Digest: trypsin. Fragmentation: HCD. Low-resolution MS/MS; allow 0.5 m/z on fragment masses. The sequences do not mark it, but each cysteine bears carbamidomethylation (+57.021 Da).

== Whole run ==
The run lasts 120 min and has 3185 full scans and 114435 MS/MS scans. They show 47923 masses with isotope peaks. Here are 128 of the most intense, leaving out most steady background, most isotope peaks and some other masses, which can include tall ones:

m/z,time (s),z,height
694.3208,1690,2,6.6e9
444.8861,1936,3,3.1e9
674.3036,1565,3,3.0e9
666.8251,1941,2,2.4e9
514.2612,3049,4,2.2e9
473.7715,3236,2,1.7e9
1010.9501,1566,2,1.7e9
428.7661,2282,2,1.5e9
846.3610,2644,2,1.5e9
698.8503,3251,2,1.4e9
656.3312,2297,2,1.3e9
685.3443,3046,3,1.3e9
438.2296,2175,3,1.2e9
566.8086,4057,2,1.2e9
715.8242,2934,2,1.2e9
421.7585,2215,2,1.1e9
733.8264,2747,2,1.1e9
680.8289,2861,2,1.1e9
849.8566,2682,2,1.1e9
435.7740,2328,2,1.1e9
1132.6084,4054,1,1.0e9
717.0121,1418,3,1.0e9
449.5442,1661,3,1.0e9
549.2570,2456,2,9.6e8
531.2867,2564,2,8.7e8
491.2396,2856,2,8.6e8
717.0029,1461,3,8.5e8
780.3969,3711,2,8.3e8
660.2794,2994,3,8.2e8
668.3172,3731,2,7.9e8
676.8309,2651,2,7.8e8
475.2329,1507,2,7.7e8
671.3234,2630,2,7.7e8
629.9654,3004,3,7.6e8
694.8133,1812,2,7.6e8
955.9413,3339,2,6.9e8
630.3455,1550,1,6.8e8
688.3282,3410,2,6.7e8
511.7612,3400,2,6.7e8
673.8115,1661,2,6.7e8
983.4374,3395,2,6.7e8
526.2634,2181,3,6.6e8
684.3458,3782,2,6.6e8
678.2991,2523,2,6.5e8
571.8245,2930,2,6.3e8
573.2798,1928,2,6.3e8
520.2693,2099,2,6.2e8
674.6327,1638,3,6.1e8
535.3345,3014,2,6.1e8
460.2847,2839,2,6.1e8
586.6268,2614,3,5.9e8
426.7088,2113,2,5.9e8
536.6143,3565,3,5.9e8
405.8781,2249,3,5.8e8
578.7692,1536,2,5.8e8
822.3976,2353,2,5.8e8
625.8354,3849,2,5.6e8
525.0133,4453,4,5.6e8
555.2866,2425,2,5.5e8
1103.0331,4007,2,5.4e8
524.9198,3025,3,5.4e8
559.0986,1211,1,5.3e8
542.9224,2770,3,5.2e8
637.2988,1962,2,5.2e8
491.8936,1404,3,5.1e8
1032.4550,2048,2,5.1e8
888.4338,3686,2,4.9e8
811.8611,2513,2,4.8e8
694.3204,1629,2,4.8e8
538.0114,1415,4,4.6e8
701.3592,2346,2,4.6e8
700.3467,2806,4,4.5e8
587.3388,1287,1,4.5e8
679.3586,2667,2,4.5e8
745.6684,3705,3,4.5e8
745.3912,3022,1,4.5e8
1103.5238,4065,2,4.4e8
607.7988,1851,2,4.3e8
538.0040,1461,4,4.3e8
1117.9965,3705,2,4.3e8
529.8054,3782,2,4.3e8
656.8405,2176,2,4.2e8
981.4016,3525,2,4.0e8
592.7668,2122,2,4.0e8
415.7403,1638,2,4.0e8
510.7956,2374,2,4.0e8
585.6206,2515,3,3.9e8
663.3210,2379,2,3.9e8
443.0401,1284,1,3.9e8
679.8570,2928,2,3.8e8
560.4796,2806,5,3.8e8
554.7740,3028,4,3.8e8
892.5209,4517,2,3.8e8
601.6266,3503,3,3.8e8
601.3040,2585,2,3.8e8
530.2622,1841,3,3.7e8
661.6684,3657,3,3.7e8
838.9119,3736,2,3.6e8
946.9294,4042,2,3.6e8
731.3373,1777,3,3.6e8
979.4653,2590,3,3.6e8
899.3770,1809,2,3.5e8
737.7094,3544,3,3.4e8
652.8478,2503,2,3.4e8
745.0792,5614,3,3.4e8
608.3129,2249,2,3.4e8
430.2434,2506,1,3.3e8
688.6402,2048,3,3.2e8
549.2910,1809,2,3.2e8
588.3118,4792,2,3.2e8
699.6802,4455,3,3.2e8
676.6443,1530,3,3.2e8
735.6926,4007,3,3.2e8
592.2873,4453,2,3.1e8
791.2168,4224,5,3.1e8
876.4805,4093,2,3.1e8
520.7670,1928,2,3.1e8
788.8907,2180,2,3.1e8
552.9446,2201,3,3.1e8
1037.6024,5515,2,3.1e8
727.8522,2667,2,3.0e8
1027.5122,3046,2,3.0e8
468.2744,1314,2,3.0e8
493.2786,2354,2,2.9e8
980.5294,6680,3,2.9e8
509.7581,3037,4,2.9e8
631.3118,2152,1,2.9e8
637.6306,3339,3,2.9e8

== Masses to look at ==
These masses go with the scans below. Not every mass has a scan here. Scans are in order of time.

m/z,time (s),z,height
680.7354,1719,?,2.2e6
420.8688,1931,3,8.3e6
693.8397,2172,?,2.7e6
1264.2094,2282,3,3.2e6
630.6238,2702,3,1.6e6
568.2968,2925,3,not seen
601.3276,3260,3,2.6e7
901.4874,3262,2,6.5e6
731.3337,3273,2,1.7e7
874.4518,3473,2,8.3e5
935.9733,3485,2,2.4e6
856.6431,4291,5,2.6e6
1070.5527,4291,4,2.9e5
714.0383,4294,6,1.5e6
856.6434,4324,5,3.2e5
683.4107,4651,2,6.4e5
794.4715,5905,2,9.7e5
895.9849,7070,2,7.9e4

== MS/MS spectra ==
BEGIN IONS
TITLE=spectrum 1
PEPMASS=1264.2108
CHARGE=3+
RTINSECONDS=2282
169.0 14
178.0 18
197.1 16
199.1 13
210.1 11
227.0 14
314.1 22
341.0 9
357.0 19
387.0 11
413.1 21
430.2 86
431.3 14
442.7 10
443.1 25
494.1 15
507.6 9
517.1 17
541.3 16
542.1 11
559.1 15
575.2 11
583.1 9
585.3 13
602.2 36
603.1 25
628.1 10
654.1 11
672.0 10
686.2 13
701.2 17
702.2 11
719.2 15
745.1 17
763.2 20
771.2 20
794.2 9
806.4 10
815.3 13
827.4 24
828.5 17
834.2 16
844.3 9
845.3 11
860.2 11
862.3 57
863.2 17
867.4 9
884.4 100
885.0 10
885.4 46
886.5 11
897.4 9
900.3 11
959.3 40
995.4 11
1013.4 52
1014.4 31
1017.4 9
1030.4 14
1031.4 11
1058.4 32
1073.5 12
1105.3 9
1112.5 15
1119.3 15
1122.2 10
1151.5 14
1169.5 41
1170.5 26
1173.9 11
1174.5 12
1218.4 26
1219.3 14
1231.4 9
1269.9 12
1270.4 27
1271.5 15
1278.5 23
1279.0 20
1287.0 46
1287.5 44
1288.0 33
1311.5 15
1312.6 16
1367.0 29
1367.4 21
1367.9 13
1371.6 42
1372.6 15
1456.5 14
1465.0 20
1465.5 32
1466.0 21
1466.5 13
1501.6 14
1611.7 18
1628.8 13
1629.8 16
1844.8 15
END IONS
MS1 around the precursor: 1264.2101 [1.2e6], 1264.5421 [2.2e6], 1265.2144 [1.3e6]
Peak assignments:
- 169.0: a2
- 197.1: b2
- 413.1: b4
- 430.2: y4
- 431.3: y4 iso1
- 442.7: y9 2+
- 585.3: y6-NH3 or y12 2+
- 602.2: y6
- 827.4: y8
- 844.3: b7-H2O
- 862.3: b7
- 863.2: b7 iso1
- 867.4: y9-NH3
- 884.4: y9
- 959.3: b8
- 1013.4: y10
- 1014.4: y10 iso1
- 1017.4: y20 2+
- 1030.4: a9 or y29 3+
- 1058.4: b9
- 1112.5: y11
- 1169.5: y12
- 1170.5: y12 iso1
- 1174.5: y23 2+
- 1218.4: b10
- 1219.3: b10 iso1
- 1287.0: y25 2+
- 1311.5: b23 2+
- 1367.0: y26 2+
- 1371.6: y14
- 1372.6: y14 iso1
- 1465.5: y28 2+
- 1501.6: b13
- 1611.7: y16-NH3
- 1628.8: y16
- 1844.8: y18
Top candidate: VPTDECCPVCPEGQESTTDQETTGVEGPKGDTGPR, probability 0.99

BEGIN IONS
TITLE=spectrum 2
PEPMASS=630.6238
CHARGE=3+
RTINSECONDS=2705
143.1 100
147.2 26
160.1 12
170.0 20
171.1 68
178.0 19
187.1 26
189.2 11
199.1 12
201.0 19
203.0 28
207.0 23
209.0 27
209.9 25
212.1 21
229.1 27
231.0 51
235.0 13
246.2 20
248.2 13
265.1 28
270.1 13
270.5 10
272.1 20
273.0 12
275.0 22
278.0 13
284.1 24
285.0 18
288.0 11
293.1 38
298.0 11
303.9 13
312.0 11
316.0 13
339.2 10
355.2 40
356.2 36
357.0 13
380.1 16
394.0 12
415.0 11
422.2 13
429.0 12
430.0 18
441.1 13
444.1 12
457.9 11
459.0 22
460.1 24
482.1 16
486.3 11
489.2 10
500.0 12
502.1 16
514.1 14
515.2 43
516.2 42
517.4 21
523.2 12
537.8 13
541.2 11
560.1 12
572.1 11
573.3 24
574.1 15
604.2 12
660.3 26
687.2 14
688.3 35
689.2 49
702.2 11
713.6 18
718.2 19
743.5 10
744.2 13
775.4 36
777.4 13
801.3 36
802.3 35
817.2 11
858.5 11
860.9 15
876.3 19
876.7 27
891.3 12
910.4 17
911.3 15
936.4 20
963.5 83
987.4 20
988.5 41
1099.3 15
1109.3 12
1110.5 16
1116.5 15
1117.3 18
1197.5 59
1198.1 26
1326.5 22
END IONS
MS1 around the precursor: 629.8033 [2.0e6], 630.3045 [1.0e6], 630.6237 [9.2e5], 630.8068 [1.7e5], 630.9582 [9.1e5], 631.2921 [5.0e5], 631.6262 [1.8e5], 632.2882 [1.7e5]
Peak assignments:
- 143.1: a2
- 147.2: y1
- 171.1: b2
- 272.1: b3
- 293.1: y8 3+
- 355.2: y3
- 573.3: y5
- 660.3: y6
- 775.4: y7
- 860.9: y15 2+
- 963.5: y9
- 1110.5: y10
- 1197.5: y11
Top candidate: VATEYESFSTDSAFHAK, probability 0.99

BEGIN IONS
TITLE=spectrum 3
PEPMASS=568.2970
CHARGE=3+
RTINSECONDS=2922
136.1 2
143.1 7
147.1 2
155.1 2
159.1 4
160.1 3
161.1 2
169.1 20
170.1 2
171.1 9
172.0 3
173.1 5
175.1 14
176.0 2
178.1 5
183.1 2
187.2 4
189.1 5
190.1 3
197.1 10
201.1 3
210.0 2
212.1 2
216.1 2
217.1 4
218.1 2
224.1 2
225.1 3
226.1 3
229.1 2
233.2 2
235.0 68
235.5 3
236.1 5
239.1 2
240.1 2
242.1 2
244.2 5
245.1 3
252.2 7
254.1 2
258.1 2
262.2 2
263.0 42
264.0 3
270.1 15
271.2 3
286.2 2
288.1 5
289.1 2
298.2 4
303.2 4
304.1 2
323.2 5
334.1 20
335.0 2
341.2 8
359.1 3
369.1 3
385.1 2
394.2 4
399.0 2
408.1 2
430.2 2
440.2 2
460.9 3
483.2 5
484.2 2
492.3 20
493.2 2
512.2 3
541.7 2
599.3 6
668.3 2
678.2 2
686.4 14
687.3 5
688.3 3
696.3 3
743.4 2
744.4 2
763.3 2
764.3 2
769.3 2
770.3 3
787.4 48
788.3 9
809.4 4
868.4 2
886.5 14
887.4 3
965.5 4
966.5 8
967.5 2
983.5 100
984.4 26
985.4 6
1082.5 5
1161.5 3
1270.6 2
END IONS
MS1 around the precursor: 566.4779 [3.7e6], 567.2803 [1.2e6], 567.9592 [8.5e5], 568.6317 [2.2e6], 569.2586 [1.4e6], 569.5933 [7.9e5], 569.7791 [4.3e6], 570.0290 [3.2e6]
Peak assignments:
- 175.1: y1
- 235.0: a2
- 263.0: b2
- 270.1: y2-H2O
- 288.1: y2
- 334.1: b3
- 394.2: y7 2+
- 492.3: y9 2+
- 512.2: y4
- 541.7: y10 2+
- 599.3: y5
- 686.4: y6
- 687.3: y6 iso1
- 770.3: y7-NH3
- 787.4: y7
- 788.3: y7 iso1
- 886.5: y8
- 887.4: y8 iso1
- 965.5: y9-H2O
- 966.5: y9-NH3
- 967.5: y9-NH3 iso1
- 983.5: y9
- 984.4: y9 iso1
- 1082.5: y10
- 1270.6: y12
Top candidate: DFAVSTVPVTSSSHLR, probability 0.99

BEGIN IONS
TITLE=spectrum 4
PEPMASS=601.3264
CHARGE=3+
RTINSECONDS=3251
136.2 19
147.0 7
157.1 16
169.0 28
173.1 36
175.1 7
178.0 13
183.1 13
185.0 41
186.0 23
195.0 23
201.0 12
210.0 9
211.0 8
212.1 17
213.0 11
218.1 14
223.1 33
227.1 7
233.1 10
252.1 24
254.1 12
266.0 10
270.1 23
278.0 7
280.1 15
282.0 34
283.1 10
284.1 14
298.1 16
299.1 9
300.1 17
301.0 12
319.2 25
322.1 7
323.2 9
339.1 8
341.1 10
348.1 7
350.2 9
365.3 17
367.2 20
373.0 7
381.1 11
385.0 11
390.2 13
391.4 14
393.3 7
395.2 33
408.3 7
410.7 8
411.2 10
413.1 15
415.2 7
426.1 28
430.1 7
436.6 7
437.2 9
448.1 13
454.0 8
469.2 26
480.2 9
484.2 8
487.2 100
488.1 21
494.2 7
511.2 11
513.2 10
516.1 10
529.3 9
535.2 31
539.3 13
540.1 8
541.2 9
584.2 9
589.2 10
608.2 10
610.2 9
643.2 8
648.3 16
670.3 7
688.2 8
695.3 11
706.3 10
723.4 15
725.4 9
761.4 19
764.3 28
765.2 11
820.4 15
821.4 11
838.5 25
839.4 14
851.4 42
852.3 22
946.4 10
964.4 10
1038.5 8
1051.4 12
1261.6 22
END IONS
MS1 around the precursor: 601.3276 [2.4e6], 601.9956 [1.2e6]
Peak assignments:
- 136.2: imm Y
- 147.0: y1
- 185.0: a2
- 195.0: b2-H2O
- 218.1: y2
- 282.0: b3-H2O
- 300.1: b3
- 319.2: y3
- 390.2: y4
- 395.2: b4-H2O
- 410.7: b8-H2O 2+
- 413.1: b4
- 426.1: y8 2+
- 469.2: y5-H2O
- 487.2: y5
- 488.1: y5 iso1
- 695.3: y13 2+
- 723.4: a7
- 764.3: y7
- 765.2: y7 iso1
- 838.5: b8
- 839.4: b8 iso1
- 851.4: y8
- 852.3: y8 iso1
- 964.4: y9
- 1038.5: b10
- 1261.6: y12
Top candidate: DPSLKPLSISYNPATAK, probability 0.99

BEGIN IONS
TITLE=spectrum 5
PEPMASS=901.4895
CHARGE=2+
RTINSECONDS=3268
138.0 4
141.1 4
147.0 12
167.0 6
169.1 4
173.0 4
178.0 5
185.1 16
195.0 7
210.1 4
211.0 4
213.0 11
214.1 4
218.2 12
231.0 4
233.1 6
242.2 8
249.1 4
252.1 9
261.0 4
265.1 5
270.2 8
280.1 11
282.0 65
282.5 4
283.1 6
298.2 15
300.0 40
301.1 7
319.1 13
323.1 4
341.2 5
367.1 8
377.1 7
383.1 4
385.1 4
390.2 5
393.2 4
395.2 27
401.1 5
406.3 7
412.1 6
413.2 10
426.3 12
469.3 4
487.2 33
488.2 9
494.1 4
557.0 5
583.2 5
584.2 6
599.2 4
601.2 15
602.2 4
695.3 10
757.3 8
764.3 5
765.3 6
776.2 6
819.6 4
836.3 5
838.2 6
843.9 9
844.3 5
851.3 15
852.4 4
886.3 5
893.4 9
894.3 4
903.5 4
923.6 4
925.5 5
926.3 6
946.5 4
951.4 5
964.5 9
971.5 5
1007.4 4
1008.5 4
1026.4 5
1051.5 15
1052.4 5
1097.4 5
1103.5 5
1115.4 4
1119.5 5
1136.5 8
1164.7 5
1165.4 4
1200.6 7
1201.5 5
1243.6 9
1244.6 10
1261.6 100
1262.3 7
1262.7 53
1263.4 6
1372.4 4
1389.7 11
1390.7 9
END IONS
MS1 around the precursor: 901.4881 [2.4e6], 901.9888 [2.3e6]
The same neutral mass as scan 4, at another charge and at about the same time. Recurring here: scan 4's y4, y5, y7, y8, y8 2+, y9, y12 and y13 2+.
Peak assignments:
- 147.0: y1
- 185.1: a2
- 195.0: b2-H2O
- 213.0: b2
- 218.2: y2
- 282.0: b3-H2O
- 300.0: b3
- 319.1: y3
- 385.1: a4
- 390.2: y4
- 395.2: b4-H2O
- 413.2: b4
- 426.3: y8 2+
- 469.3: y5-H2O
- 487.2: y5
- 488.2: y5 iso1
- 601.2: y6
- 602.2: y6 iso1
- 695.3: y13 2+
- 764.3: y7
- 843.9: y16 2+
- 851.3: y8
- 852.4: y8 iso1
- 893.4: precursor-NH3 2+
- 946.5: y9-H2O
- 964.5: y9
- 1051.5: y10
- 1052.4: y10 iso1
- 1164.7: y11
- 1243.6: y12-H2O
- 1244.6: y12-NH3
- 1261.6: y12
- 1389.7: y13
- 1390.7: y13 iso1
Top candidate: DPSLKPLSISYNPATAK, probability 0.99

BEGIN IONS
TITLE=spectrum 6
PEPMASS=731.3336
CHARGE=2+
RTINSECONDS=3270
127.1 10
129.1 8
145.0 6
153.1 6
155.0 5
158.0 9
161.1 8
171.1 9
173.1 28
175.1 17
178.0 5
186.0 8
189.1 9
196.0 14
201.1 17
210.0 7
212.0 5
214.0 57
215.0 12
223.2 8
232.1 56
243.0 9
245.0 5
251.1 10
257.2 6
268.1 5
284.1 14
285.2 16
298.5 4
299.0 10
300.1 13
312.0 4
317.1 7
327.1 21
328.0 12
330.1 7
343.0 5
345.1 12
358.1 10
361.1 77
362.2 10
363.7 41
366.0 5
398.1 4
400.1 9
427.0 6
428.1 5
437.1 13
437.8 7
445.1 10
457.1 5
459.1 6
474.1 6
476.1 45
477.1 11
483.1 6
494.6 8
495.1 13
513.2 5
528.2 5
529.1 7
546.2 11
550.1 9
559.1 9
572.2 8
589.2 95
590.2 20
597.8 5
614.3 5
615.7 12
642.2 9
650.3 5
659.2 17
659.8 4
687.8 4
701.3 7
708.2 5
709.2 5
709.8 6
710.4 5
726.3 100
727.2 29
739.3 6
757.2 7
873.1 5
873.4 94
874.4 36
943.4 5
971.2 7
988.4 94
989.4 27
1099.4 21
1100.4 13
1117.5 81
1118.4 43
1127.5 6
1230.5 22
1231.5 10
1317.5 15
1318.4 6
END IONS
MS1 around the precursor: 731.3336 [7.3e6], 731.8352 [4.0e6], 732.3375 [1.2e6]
Peak assignments:
- 145.0: b1
- 158.0: y1-NH3
- 175.1: y1
- 214.0: b2-H2O or y2-H2O
- 232.1: y2 or b2
- 317.1: a3
- 327.1: b3-H2O
- 343.0: y3-H2O
- 345.1: b3
- 361.1: y3
- 362.2: y3 iso1
- 363.7: y6 2+
- 437.1: y7 2+ or b7 2+
- 457.1: b4-NH3
- 459.1: y4-NH3
- 474.1: b4
- 476.1: y4
- 477.1: y4 iso1
- 572.2: y5-NH3 or b5-NH3
- 589.2: y5 or b5
- 659.2: y11 2+
- 709.2: y6-NH3
- 726.3: y6
- 727.2: y6 iso1
- 873.4: y7
- 874.4: y7 iso1
- 988.4: y8
- 989.4: y8 iso1
- 1099.4: y9-H2O
- 1117.5: y9
- 1118.4: y9 iso1
- 1230.5: b10 or y10
- 1317.5: y11
- 1318.4: y11 iso1
Top candidate: (+43.01)-TSLEDFHLDEGR, probability 0.85

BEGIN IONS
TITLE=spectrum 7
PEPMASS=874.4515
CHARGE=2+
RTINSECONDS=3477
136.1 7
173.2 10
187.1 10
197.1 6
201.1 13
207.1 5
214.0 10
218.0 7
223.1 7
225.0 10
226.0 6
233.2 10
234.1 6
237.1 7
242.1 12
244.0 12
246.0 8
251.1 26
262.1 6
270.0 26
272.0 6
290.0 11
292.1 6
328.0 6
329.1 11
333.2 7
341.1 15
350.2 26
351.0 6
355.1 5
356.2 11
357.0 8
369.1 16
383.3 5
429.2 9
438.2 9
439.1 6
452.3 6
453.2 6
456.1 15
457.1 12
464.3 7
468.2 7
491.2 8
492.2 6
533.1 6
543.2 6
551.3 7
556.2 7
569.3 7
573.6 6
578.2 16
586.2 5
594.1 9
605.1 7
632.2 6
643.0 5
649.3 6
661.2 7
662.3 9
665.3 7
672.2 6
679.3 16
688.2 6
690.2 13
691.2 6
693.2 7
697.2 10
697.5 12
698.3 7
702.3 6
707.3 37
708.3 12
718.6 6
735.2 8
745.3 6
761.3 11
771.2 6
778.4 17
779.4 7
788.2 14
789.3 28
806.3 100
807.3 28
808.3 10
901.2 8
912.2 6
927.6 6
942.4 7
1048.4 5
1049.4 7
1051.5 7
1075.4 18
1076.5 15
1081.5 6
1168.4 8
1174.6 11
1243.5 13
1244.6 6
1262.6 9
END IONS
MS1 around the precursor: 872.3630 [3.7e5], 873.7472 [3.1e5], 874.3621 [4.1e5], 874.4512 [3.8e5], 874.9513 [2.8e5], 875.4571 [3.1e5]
Peak assignments:
- 223.1: a2
- 246.0: y2
- 251.1: b2
- 350.2: b3
- 356.2: y3-H2O
- 464.3: b4
- 556.2: y5-H2O
- 578.2: b5
- 679.3: a6
- 690.2: b6-NH3
- 691.2: b6-NH3 iso1
- 707.3: b6
- 708.3: b6 iso1
- 771.2: y7-NH3
- 778.4: a7
- 788.2: y7 or b7-H2O
- 789.3: b7-NH3
- 806.3: b7
- 807.3: b7 iso1
- 1075.4: b10
- 1076.5: b10 iso1
- 1174.6: b11
- 1243.5: b12-H2O
Top candidate: LHVNNEVPGDVSLQLN, probability 0.99

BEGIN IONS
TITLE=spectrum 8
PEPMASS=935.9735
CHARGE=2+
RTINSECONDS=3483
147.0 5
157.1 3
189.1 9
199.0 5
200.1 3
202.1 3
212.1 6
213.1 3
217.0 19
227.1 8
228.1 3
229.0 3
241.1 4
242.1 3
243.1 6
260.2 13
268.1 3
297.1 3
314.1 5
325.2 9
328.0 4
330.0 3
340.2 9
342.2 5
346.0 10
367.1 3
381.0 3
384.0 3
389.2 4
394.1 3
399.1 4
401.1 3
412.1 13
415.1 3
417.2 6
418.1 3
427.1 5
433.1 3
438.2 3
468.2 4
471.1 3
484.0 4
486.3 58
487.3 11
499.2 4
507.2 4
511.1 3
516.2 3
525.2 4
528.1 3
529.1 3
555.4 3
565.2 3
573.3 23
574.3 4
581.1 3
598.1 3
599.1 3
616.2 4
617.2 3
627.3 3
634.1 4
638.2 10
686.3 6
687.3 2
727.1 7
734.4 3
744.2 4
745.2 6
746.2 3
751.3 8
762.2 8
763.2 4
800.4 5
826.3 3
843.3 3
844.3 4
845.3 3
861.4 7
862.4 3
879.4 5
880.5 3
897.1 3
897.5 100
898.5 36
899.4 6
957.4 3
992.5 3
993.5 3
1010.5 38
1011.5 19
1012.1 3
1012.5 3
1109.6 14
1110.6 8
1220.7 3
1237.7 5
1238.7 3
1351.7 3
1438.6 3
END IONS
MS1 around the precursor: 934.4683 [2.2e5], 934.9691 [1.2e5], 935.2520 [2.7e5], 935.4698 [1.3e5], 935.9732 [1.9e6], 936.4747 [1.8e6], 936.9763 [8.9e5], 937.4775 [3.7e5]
Peak assignments:
- 147.0: y1
- 189.1: a2
- 199.0: b2-H2O
- 217.0: b2
- 243.1: y2-NH3
- 260.2: y2
- 328.0: b3-H2O
- 346.0: b3
- 389.2: y3
- 415.1: b4-H2O
- 433.1: b4
- 486.3: y4
- 487.3: y4 iso1
- 573.3: y5
- 574.3: y5 iso1
- 616.2: b6-H2O
- 634.1: b6
- 686.3: y6
- 687.3: y6 iso1
- 744.2: b7-H2O
- 745.2: b7-NH3
- 746.2: b7-NH3 iso1
- 762.2: b7
- 763.2: b7 iso1
- 800.4: y7
- 843.3: b8-H2O
- 844.3: b8-NH3
- 845.3: b8-NH3 iso1
- 861.4: b8
- 862.4: b8 iso1
- 879.4: y8-H2O
- 897.5: y8
- 898.5: y8 iso1
- 957.4: b9-NH3
- 992.5: y9-H2O
- 1010.5: y9
- 1011.5: y9 iso1
- 1109.6: y10
- 1110.6: y10 iso1
- 1220.7: y11-NH3
- 1237.7: y11
- 1238.7: y11 iso1
- 1351.7: y12
Top candidate: SEESSNQVLPNLSPELK, probability 0.99

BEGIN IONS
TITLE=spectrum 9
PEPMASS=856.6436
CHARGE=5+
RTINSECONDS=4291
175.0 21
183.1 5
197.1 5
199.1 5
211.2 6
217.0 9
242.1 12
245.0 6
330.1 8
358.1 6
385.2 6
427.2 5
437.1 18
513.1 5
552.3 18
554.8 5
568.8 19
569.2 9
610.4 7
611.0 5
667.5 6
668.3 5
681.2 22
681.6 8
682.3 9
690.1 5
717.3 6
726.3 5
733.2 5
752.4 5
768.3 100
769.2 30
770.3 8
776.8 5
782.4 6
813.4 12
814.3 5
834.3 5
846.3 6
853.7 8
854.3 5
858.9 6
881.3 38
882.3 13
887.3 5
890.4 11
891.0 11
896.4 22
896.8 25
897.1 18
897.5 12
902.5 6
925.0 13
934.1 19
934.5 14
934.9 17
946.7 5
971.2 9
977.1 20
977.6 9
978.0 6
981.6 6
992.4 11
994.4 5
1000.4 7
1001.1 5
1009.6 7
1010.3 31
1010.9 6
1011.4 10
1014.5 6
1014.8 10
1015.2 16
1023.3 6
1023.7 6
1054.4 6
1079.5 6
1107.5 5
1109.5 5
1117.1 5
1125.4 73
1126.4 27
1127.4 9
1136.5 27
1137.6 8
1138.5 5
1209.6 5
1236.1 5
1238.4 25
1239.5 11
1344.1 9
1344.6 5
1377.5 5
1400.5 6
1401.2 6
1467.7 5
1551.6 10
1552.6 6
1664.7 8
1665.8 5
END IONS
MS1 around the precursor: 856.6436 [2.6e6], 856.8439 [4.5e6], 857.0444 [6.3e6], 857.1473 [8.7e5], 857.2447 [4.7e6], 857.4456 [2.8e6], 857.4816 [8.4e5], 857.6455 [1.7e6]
Peak assignments:
- 175.0: y1
- 242.1: b2
- 437.1: y3
- 552.3: y4
- 681.2: y5
- 768.3: y6
- 769.2: y6 iso1
- 881.3: y7
- 882.3: y7 iso1
- 902.5: b17 2+
- 934.1: b26 3+
- 977.1: b27 3+
- 992.4: y8-H2O
- 1010.3: y8
- 1014.8: b28 3+
- 1054.4: b10
- 1079.5: b20 2+
- 1107.5: y9-H2O
- 1125.4: y9
- 1126.4: y9 iso1
- 1238.4: y10
- 1239.5: y10 iso1
Top candidate: LKPATDKDGKPLLPEAEEKPKPLSESELIDELSEDFDR, probability 0.90

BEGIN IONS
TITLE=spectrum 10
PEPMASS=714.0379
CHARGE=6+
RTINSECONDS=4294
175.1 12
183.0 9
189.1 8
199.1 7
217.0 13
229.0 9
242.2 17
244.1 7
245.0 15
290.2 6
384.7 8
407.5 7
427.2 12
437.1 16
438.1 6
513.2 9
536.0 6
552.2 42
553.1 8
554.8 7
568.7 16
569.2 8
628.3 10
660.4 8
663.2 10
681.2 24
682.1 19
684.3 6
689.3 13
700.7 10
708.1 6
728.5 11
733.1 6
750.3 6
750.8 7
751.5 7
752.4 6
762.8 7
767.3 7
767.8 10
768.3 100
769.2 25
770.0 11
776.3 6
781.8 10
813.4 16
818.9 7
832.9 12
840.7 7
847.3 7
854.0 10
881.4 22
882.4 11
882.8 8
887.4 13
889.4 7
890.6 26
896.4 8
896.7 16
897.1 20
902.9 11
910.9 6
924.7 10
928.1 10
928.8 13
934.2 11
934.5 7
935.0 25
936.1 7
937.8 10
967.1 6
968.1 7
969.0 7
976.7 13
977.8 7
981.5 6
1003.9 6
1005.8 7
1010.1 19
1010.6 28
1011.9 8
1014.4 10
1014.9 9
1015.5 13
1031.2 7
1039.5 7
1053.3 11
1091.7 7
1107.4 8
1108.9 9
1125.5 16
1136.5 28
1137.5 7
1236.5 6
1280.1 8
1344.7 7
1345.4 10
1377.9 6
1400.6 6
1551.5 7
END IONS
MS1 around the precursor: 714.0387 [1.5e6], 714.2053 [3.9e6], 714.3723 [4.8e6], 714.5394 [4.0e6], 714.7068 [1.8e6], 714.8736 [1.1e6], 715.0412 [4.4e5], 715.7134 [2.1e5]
Same neutral mass as scan 9, in a different charge state and at about the same time. Recurring here: scan 9's b26 3+, y1, y3, y4, y5, y6, y7 and y9.
Peak assignments:
- 175.1: y1
- 242.2: b2
- 290.2: y2
- 384.7: y6 2+
- 437.1: y3
- 438.1: y3 iso1
- 552.2: y4
- 553.1: y4 iso1
- 663.2: y5-H2O
- 681.2: y5
- 689.3: b13 2+
- 750.3: y6-H2O
- 768.3: y6
- 769.2: y6 iso1
- 832.9: b23 3+
- 881.4: y7
- 882.4: y7 iso1
- 934.2: b26 3+
- 967.1: b18 2+
- 1031.2: b19 2+
- 1107.4: y9-H2O
- 1125.5: y9
- 1377.9: b13
Top candidate: LKPATDKDGKPLLPEAEEKPKPLSESELIDELSEDFDR, probability 0.99

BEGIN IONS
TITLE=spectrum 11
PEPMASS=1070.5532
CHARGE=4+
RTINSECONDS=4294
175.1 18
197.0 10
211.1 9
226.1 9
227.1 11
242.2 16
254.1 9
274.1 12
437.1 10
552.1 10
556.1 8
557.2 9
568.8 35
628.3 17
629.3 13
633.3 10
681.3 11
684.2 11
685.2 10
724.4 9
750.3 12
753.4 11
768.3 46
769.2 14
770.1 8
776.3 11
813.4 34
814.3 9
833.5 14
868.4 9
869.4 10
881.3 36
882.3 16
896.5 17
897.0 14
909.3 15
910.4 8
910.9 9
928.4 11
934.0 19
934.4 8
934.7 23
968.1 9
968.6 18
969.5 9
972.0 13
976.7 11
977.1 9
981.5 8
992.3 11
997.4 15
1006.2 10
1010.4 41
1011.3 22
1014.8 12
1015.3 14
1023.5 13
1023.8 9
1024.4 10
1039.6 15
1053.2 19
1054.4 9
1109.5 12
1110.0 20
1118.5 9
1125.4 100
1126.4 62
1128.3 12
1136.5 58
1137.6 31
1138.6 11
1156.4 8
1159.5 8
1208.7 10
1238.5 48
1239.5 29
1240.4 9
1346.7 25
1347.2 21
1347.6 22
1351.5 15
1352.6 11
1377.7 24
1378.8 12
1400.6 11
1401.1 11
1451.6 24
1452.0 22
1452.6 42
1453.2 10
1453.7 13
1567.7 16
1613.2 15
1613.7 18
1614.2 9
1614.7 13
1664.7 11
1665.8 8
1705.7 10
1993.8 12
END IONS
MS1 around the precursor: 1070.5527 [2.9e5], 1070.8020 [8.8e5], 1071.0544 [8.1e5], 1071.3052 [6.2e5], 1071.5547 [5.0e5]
The same neutral mass as scan 10, in a different charge state and at about the same time. Recurring here: that scan's b13, y1, y3, y4, y5, y6, y7 and y9.
Peak assignments:
- 175.1: y1
- 242.2: b2
- 437.1: y3
- 552.1: y4
- 681.3: y5
- 768.3: y6
- 769.2: y6 iso1
- 869.4: b8
- 881.3: y7
- 882.3: y7 iso1
- 977.1: b27 3+
- 997.4: y17 2+
- 1010.4: y8
- 1011.3: y8 iso1
- 1014.8: b28 3+
- 1054.4: b10
- 1110.0: y19 2+
- 1125.4: y9
- 1126.4: y9 iso1
- 1238.5: y10
- 1239.5: y10 iso1
- 1351.5: y11
- 1352.6: y11 iso1
- 1377.7: b13
- 1378.8: b13 iso1
- 1451.6: y25 2+
- 1567.7: y13
- 1613.2: y28 2+
- 1705.7: y30 2+
- 1993.8: y17
Top candidate: LKPATDKDGKPLLPEAEEKPKPLSESELIDELSEDFDR, probability 0.99

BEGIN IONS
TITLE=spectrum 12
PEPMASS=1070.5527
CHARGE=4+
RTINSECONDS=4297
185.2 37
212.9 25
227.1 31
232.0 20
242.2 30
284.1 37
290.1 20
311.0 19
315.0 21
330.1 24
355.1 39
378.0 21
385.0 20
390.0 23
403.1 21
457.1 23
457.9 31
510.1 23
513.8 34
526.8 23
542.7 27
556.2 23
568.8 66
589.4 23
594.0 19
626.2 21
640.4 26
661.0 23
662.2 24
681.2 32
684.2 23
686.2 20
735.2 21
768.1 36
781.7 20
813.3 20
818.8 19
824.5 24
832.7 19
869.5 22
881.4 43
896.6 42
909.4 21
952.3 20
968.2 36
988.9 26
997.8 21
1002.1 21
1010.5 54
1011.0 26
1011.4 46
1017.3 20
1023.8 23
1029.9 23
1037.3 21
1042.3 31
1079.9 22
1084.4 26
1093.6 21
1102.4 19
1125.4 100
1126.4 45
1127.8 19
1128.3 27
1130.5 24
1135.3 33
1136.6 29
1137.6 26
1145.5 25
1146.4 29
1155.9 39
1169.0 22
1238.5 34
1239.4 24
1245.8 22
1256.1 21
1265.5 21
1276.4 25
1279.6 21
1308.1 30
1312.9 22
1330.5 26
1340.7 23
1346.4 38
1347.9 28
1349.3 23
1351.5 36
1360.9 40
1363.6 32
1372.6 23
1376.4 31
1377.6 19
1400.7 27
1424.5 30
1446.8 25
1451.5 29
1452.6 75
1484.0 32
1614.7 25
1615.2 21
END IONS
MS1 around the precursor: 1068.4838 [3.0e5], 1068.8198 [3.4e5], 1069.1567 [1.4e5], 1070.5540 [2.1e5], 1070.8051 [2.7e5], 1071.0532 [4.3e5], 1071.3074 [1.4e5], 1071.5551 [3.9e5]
The same neutral mass as scan 9, at another charge and at about the same time. Recurring here: scan 9's b2, y5, y6, y7, y8, y9 and y10.
Peak assignments:
- 242.2: b2
- 290.1: y2
- 626.2: b6
- 681.2: y5
- 768.1: y6
- 869.5: b8
- 881.4: y7
- 909.4: b9-NH3
- 968.2: y25 3+
- 1010.5: y8
- 1125.4: y9
- 1126.4: y9 iso1
- 1238.5: y10
- 1239.4: y10 iso1
- 1351.5: y11
- 1400.7: b26 2+
- 1446.8: a14
Top candidate: LKPATDKDGKPLLPEAEEKPKPLSESELIDELSEDFDR, probability 0.90

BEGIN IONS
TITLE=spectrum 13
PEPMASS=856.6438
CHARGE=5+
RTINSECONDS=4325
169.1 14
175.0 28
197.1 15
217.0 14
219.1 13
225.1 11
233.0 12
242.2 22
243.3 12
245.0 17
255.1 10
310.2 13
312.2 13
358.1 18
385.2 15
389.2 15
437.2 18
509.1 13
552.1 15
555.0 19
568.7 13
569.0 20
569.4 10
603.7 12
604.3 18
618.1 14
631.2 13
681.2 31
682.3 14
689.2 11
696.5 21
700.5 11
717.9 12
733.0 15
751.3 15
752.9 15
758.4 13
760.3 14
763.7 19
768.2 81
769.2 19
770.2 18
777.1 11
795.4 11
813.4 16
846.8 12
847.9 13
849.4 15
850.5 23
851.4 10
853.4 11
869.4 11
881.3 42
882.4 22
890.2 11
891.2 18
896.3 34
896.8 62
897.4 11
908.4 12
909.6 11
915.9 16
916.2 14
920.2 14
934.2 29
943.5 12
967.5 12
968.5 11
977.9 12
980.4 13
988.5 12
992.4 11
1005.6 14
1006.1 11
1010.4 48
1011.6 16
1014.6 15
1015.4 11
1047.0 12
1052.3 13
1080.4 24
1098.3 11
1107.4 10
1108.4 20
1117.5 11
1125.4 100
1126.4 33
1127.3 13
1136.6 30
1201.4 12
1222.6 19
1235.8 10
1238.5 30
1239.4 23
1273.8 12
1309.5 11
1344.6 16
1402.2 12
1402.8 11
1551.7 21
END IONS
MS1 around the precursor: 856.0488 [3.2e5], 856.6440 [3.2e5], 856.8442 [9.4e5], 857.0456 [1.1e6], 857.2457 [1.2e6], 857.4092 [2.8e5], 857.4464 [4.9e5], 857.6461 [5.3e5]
Same neutral mass as scan 12, in a different charge state and at about the same time. Recurring here: that scan's b2, b8, y5, y6, y7, y8, y9 and y10.
Peak assignments:
- 175.0: y1
- 219.1: y3 2+
- 225.1: b2-NH3
- 242.2: b2
- 437.2: y3
- 552.1: y4
- 681.2: y5
- 682.3: y5 iso1
- 768.2: y6
- 769.2: y6 iso1
- 869.4: b8
- 881.3: y7
- 882.4: y7 iso1
- 908.4: b9-H2O
- 992.4: y8-H2O
- 1010.4: y8
- 1107.4: y9-H2O
- 1125.4: y9
- 1126.4: y9 iso1
- 1238.5: y10
- 1239.4: y10 iso1
Top candidate: LKPATDKDGKPLLPEAEEKPKPLSESELIDELSEDFDR, probability 0.90

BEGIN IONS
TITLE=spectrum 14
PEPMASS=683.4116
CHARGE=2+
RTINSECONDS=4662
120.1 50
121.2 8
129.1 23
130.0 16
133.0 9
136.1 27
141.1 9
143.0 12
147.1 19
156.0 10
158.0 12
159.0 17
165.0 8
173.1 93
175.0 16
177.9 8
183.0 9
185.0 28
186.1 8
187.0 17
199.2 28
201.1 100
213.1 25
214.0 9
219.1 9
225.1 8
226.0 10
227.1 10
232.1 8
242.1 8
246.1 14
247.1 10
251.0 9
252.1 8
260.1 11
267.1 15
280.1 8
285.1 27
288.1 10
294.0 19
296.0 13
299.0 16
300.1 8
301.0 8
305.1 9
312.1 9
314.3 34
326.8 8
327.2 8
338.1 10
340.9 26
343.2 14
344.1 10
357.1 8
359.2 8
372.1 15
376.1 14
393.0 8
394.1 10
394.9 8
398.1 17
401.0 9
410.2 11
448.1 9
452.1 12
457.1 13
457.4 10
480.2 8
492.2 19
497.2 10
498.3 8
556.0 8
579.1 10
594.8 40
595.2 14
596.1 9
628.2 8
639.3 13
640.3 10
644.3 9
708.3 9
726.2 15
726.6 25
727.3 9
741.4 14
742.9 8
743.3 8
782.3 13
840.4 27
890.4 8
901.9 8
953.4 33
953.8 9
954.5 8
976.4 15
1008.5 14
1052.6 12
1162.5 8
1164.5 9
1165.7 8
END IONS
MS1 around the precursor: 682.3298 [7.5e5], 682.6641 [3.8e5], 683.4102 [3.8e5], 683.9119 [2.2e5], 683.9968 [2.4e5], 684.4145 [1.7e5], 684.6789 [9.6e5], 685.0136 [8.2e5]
Peak assignments:
- 120.1: imm F
- 129.1: y1-H2O
- 136.1: imm Y
- 147.1: y1
- 173.1: a2
- 183.0: b2-H2O
- 201.1: b2
- 294.0: y2
- 314.3: b3
- 457.1: y3
- 556.0: y4
- 741.4: y6
- 840.4: y7
- 953.4: y8
- 1052.6: y9
Top candidate: TVLVLVNAVYFK, probability 0.99

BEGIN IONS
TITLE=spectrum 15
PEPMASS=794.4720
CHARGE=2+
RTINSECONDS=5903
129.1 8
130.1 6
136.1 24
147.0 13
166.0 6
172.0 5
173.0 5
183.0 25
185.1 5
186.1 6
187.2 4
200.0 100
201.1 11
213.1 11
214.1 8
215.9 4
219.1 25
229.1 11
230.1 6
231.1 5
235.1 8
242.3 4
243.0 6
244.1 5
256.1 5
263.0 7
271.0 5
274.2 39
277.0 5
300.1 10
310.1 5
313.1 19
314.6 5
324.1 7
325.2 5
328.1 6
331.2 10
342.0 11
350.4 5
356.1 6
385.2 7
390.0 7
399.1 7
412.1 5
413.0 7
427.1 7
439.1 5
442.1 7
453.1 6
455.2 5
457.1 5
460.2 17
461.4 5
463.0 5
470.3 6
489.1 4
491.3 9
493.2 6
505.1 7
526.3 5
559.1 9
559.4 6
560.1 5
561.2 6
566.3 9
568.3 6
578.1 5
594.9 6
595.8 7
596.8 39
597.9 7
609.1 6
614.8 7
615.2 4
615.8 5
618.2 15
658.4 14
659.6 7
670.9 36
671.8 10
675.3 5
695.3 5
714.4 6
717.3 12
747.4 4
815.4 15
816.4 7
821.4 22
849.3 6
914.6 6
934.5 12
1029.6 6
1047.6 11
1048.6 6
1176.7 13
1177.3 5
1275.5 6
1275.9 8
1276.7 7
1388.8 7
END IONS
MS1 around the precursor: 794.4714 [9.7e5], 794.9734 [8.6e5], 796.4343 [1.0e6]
Peak assignments:
- 129.1: y1-H2O
- 136.1: imm Y
- 147.0: y1
- 172.0: a2
- 183.0: b2-NH3
- 200.0: b2
- 313.1: b3
- 331.2: y3
- 442.1: y4-H2O
- 460.2: y4
- 461.4: y4 iso1
- 559.1: y5
- 658.4: y6
- 659.6: y6 iso1
- 821.4: y7
- 934.5: y8
- 1047.6: y9
- 1048.6: y9 iso1
- 1176.7: y10
- 1388.8: y12
Top candidate: AQIVELLYVVEALK, probability 0.99

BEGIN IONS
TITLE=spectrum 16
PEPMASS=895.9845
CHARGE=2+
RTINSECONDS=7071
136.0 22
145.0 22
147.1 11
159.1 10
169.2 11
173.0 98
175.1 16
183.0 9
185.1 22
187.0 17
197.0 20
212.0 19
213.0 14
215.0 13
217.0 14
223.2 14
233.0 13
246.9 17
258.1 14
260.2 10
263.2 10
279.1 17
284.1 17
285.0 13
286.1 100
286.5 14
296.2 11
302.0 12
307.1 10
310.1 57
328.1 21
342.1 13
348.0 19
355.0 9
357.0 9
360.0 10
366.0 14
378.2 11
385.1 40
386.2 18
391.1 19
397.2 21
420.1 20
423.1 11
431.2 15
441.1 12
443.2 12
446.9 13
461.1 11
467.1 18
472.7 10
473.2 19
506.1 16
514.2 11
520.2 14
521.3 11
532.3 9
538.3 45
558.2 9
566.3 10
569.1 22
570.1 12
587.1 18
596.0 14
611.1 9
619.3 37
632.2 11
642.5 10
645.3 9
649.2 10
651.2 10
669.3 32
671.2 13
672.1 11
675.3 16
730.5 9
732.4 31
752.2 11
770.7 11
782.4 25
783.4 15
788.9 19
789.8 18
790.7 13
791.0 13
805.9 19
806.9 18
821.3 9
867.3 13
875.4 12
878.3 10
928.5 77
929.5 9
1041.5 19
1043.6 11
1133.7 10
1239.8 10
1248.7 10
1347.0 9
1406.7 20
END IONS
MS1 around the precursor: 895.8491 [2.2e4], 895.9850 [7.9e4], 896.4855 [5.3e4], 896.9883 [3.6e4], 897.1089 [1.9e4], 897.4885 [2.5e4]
Peak assignments:
- 136.0: imm Y
- 145.0: a1
- 147.1: y1
- 173.0: b1
- 258.1: a2
- 260.2: y2
- 286.1: b2
- 385.1: b3
- 391.1: y3
- 506.1: y4
- 587.1: b5
- 619.3: y5
- 732.4: y6
- 928.5: y8
- 929.5: y8 iso1
- 1041.5: y9 or b9-H2O
- 1406.7: y12
Top candidate: (+43.01)-EIVDSYLPVILDMIK, probability 0.90

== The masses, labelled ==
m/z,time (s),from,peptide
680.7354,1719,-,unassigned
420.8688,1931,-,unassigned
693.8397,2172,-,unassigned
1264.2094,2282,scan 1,VPTDECCPVCPEGQESTTDQETTGVEGPKGDTGPR
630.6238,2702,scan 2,VATEYESFSTDSAFHAK
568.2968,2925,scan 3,DFAVSTVPVTSSSHLR
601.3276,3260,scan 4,DPSLKPLSISYNPATAK
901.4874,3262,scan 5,DPSLKPLSISYNPATAK
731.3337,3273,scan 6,(+43.01)-TSLEDFHLDEGR
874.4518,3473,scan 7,LHVNNEVPGDVSLQLN
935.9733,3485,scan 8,SEESSNQVLPNLSPELK
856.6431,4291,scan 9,LKPATDKDGKPLLPEAEEKPKPLSESELIDELSEDFDR
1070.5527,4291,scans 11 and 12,LKPATDKDGKPLLPEAEEKPKPLSESELIDELSEDFDR
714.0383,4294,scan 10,LKPATDKDGKPLLPEAEEKPKPLSESELIDELSEDFDR
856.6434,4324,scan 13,LKPATDKDGKPLLPEAEEKPKPLSESELIDELSEDFDR
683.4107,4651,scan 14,TVLVLVNAVYFK
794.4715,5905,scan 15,AQIVELLYVVEALK
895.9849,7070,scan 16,(+43.01)-EIVDSYLPVILDMIK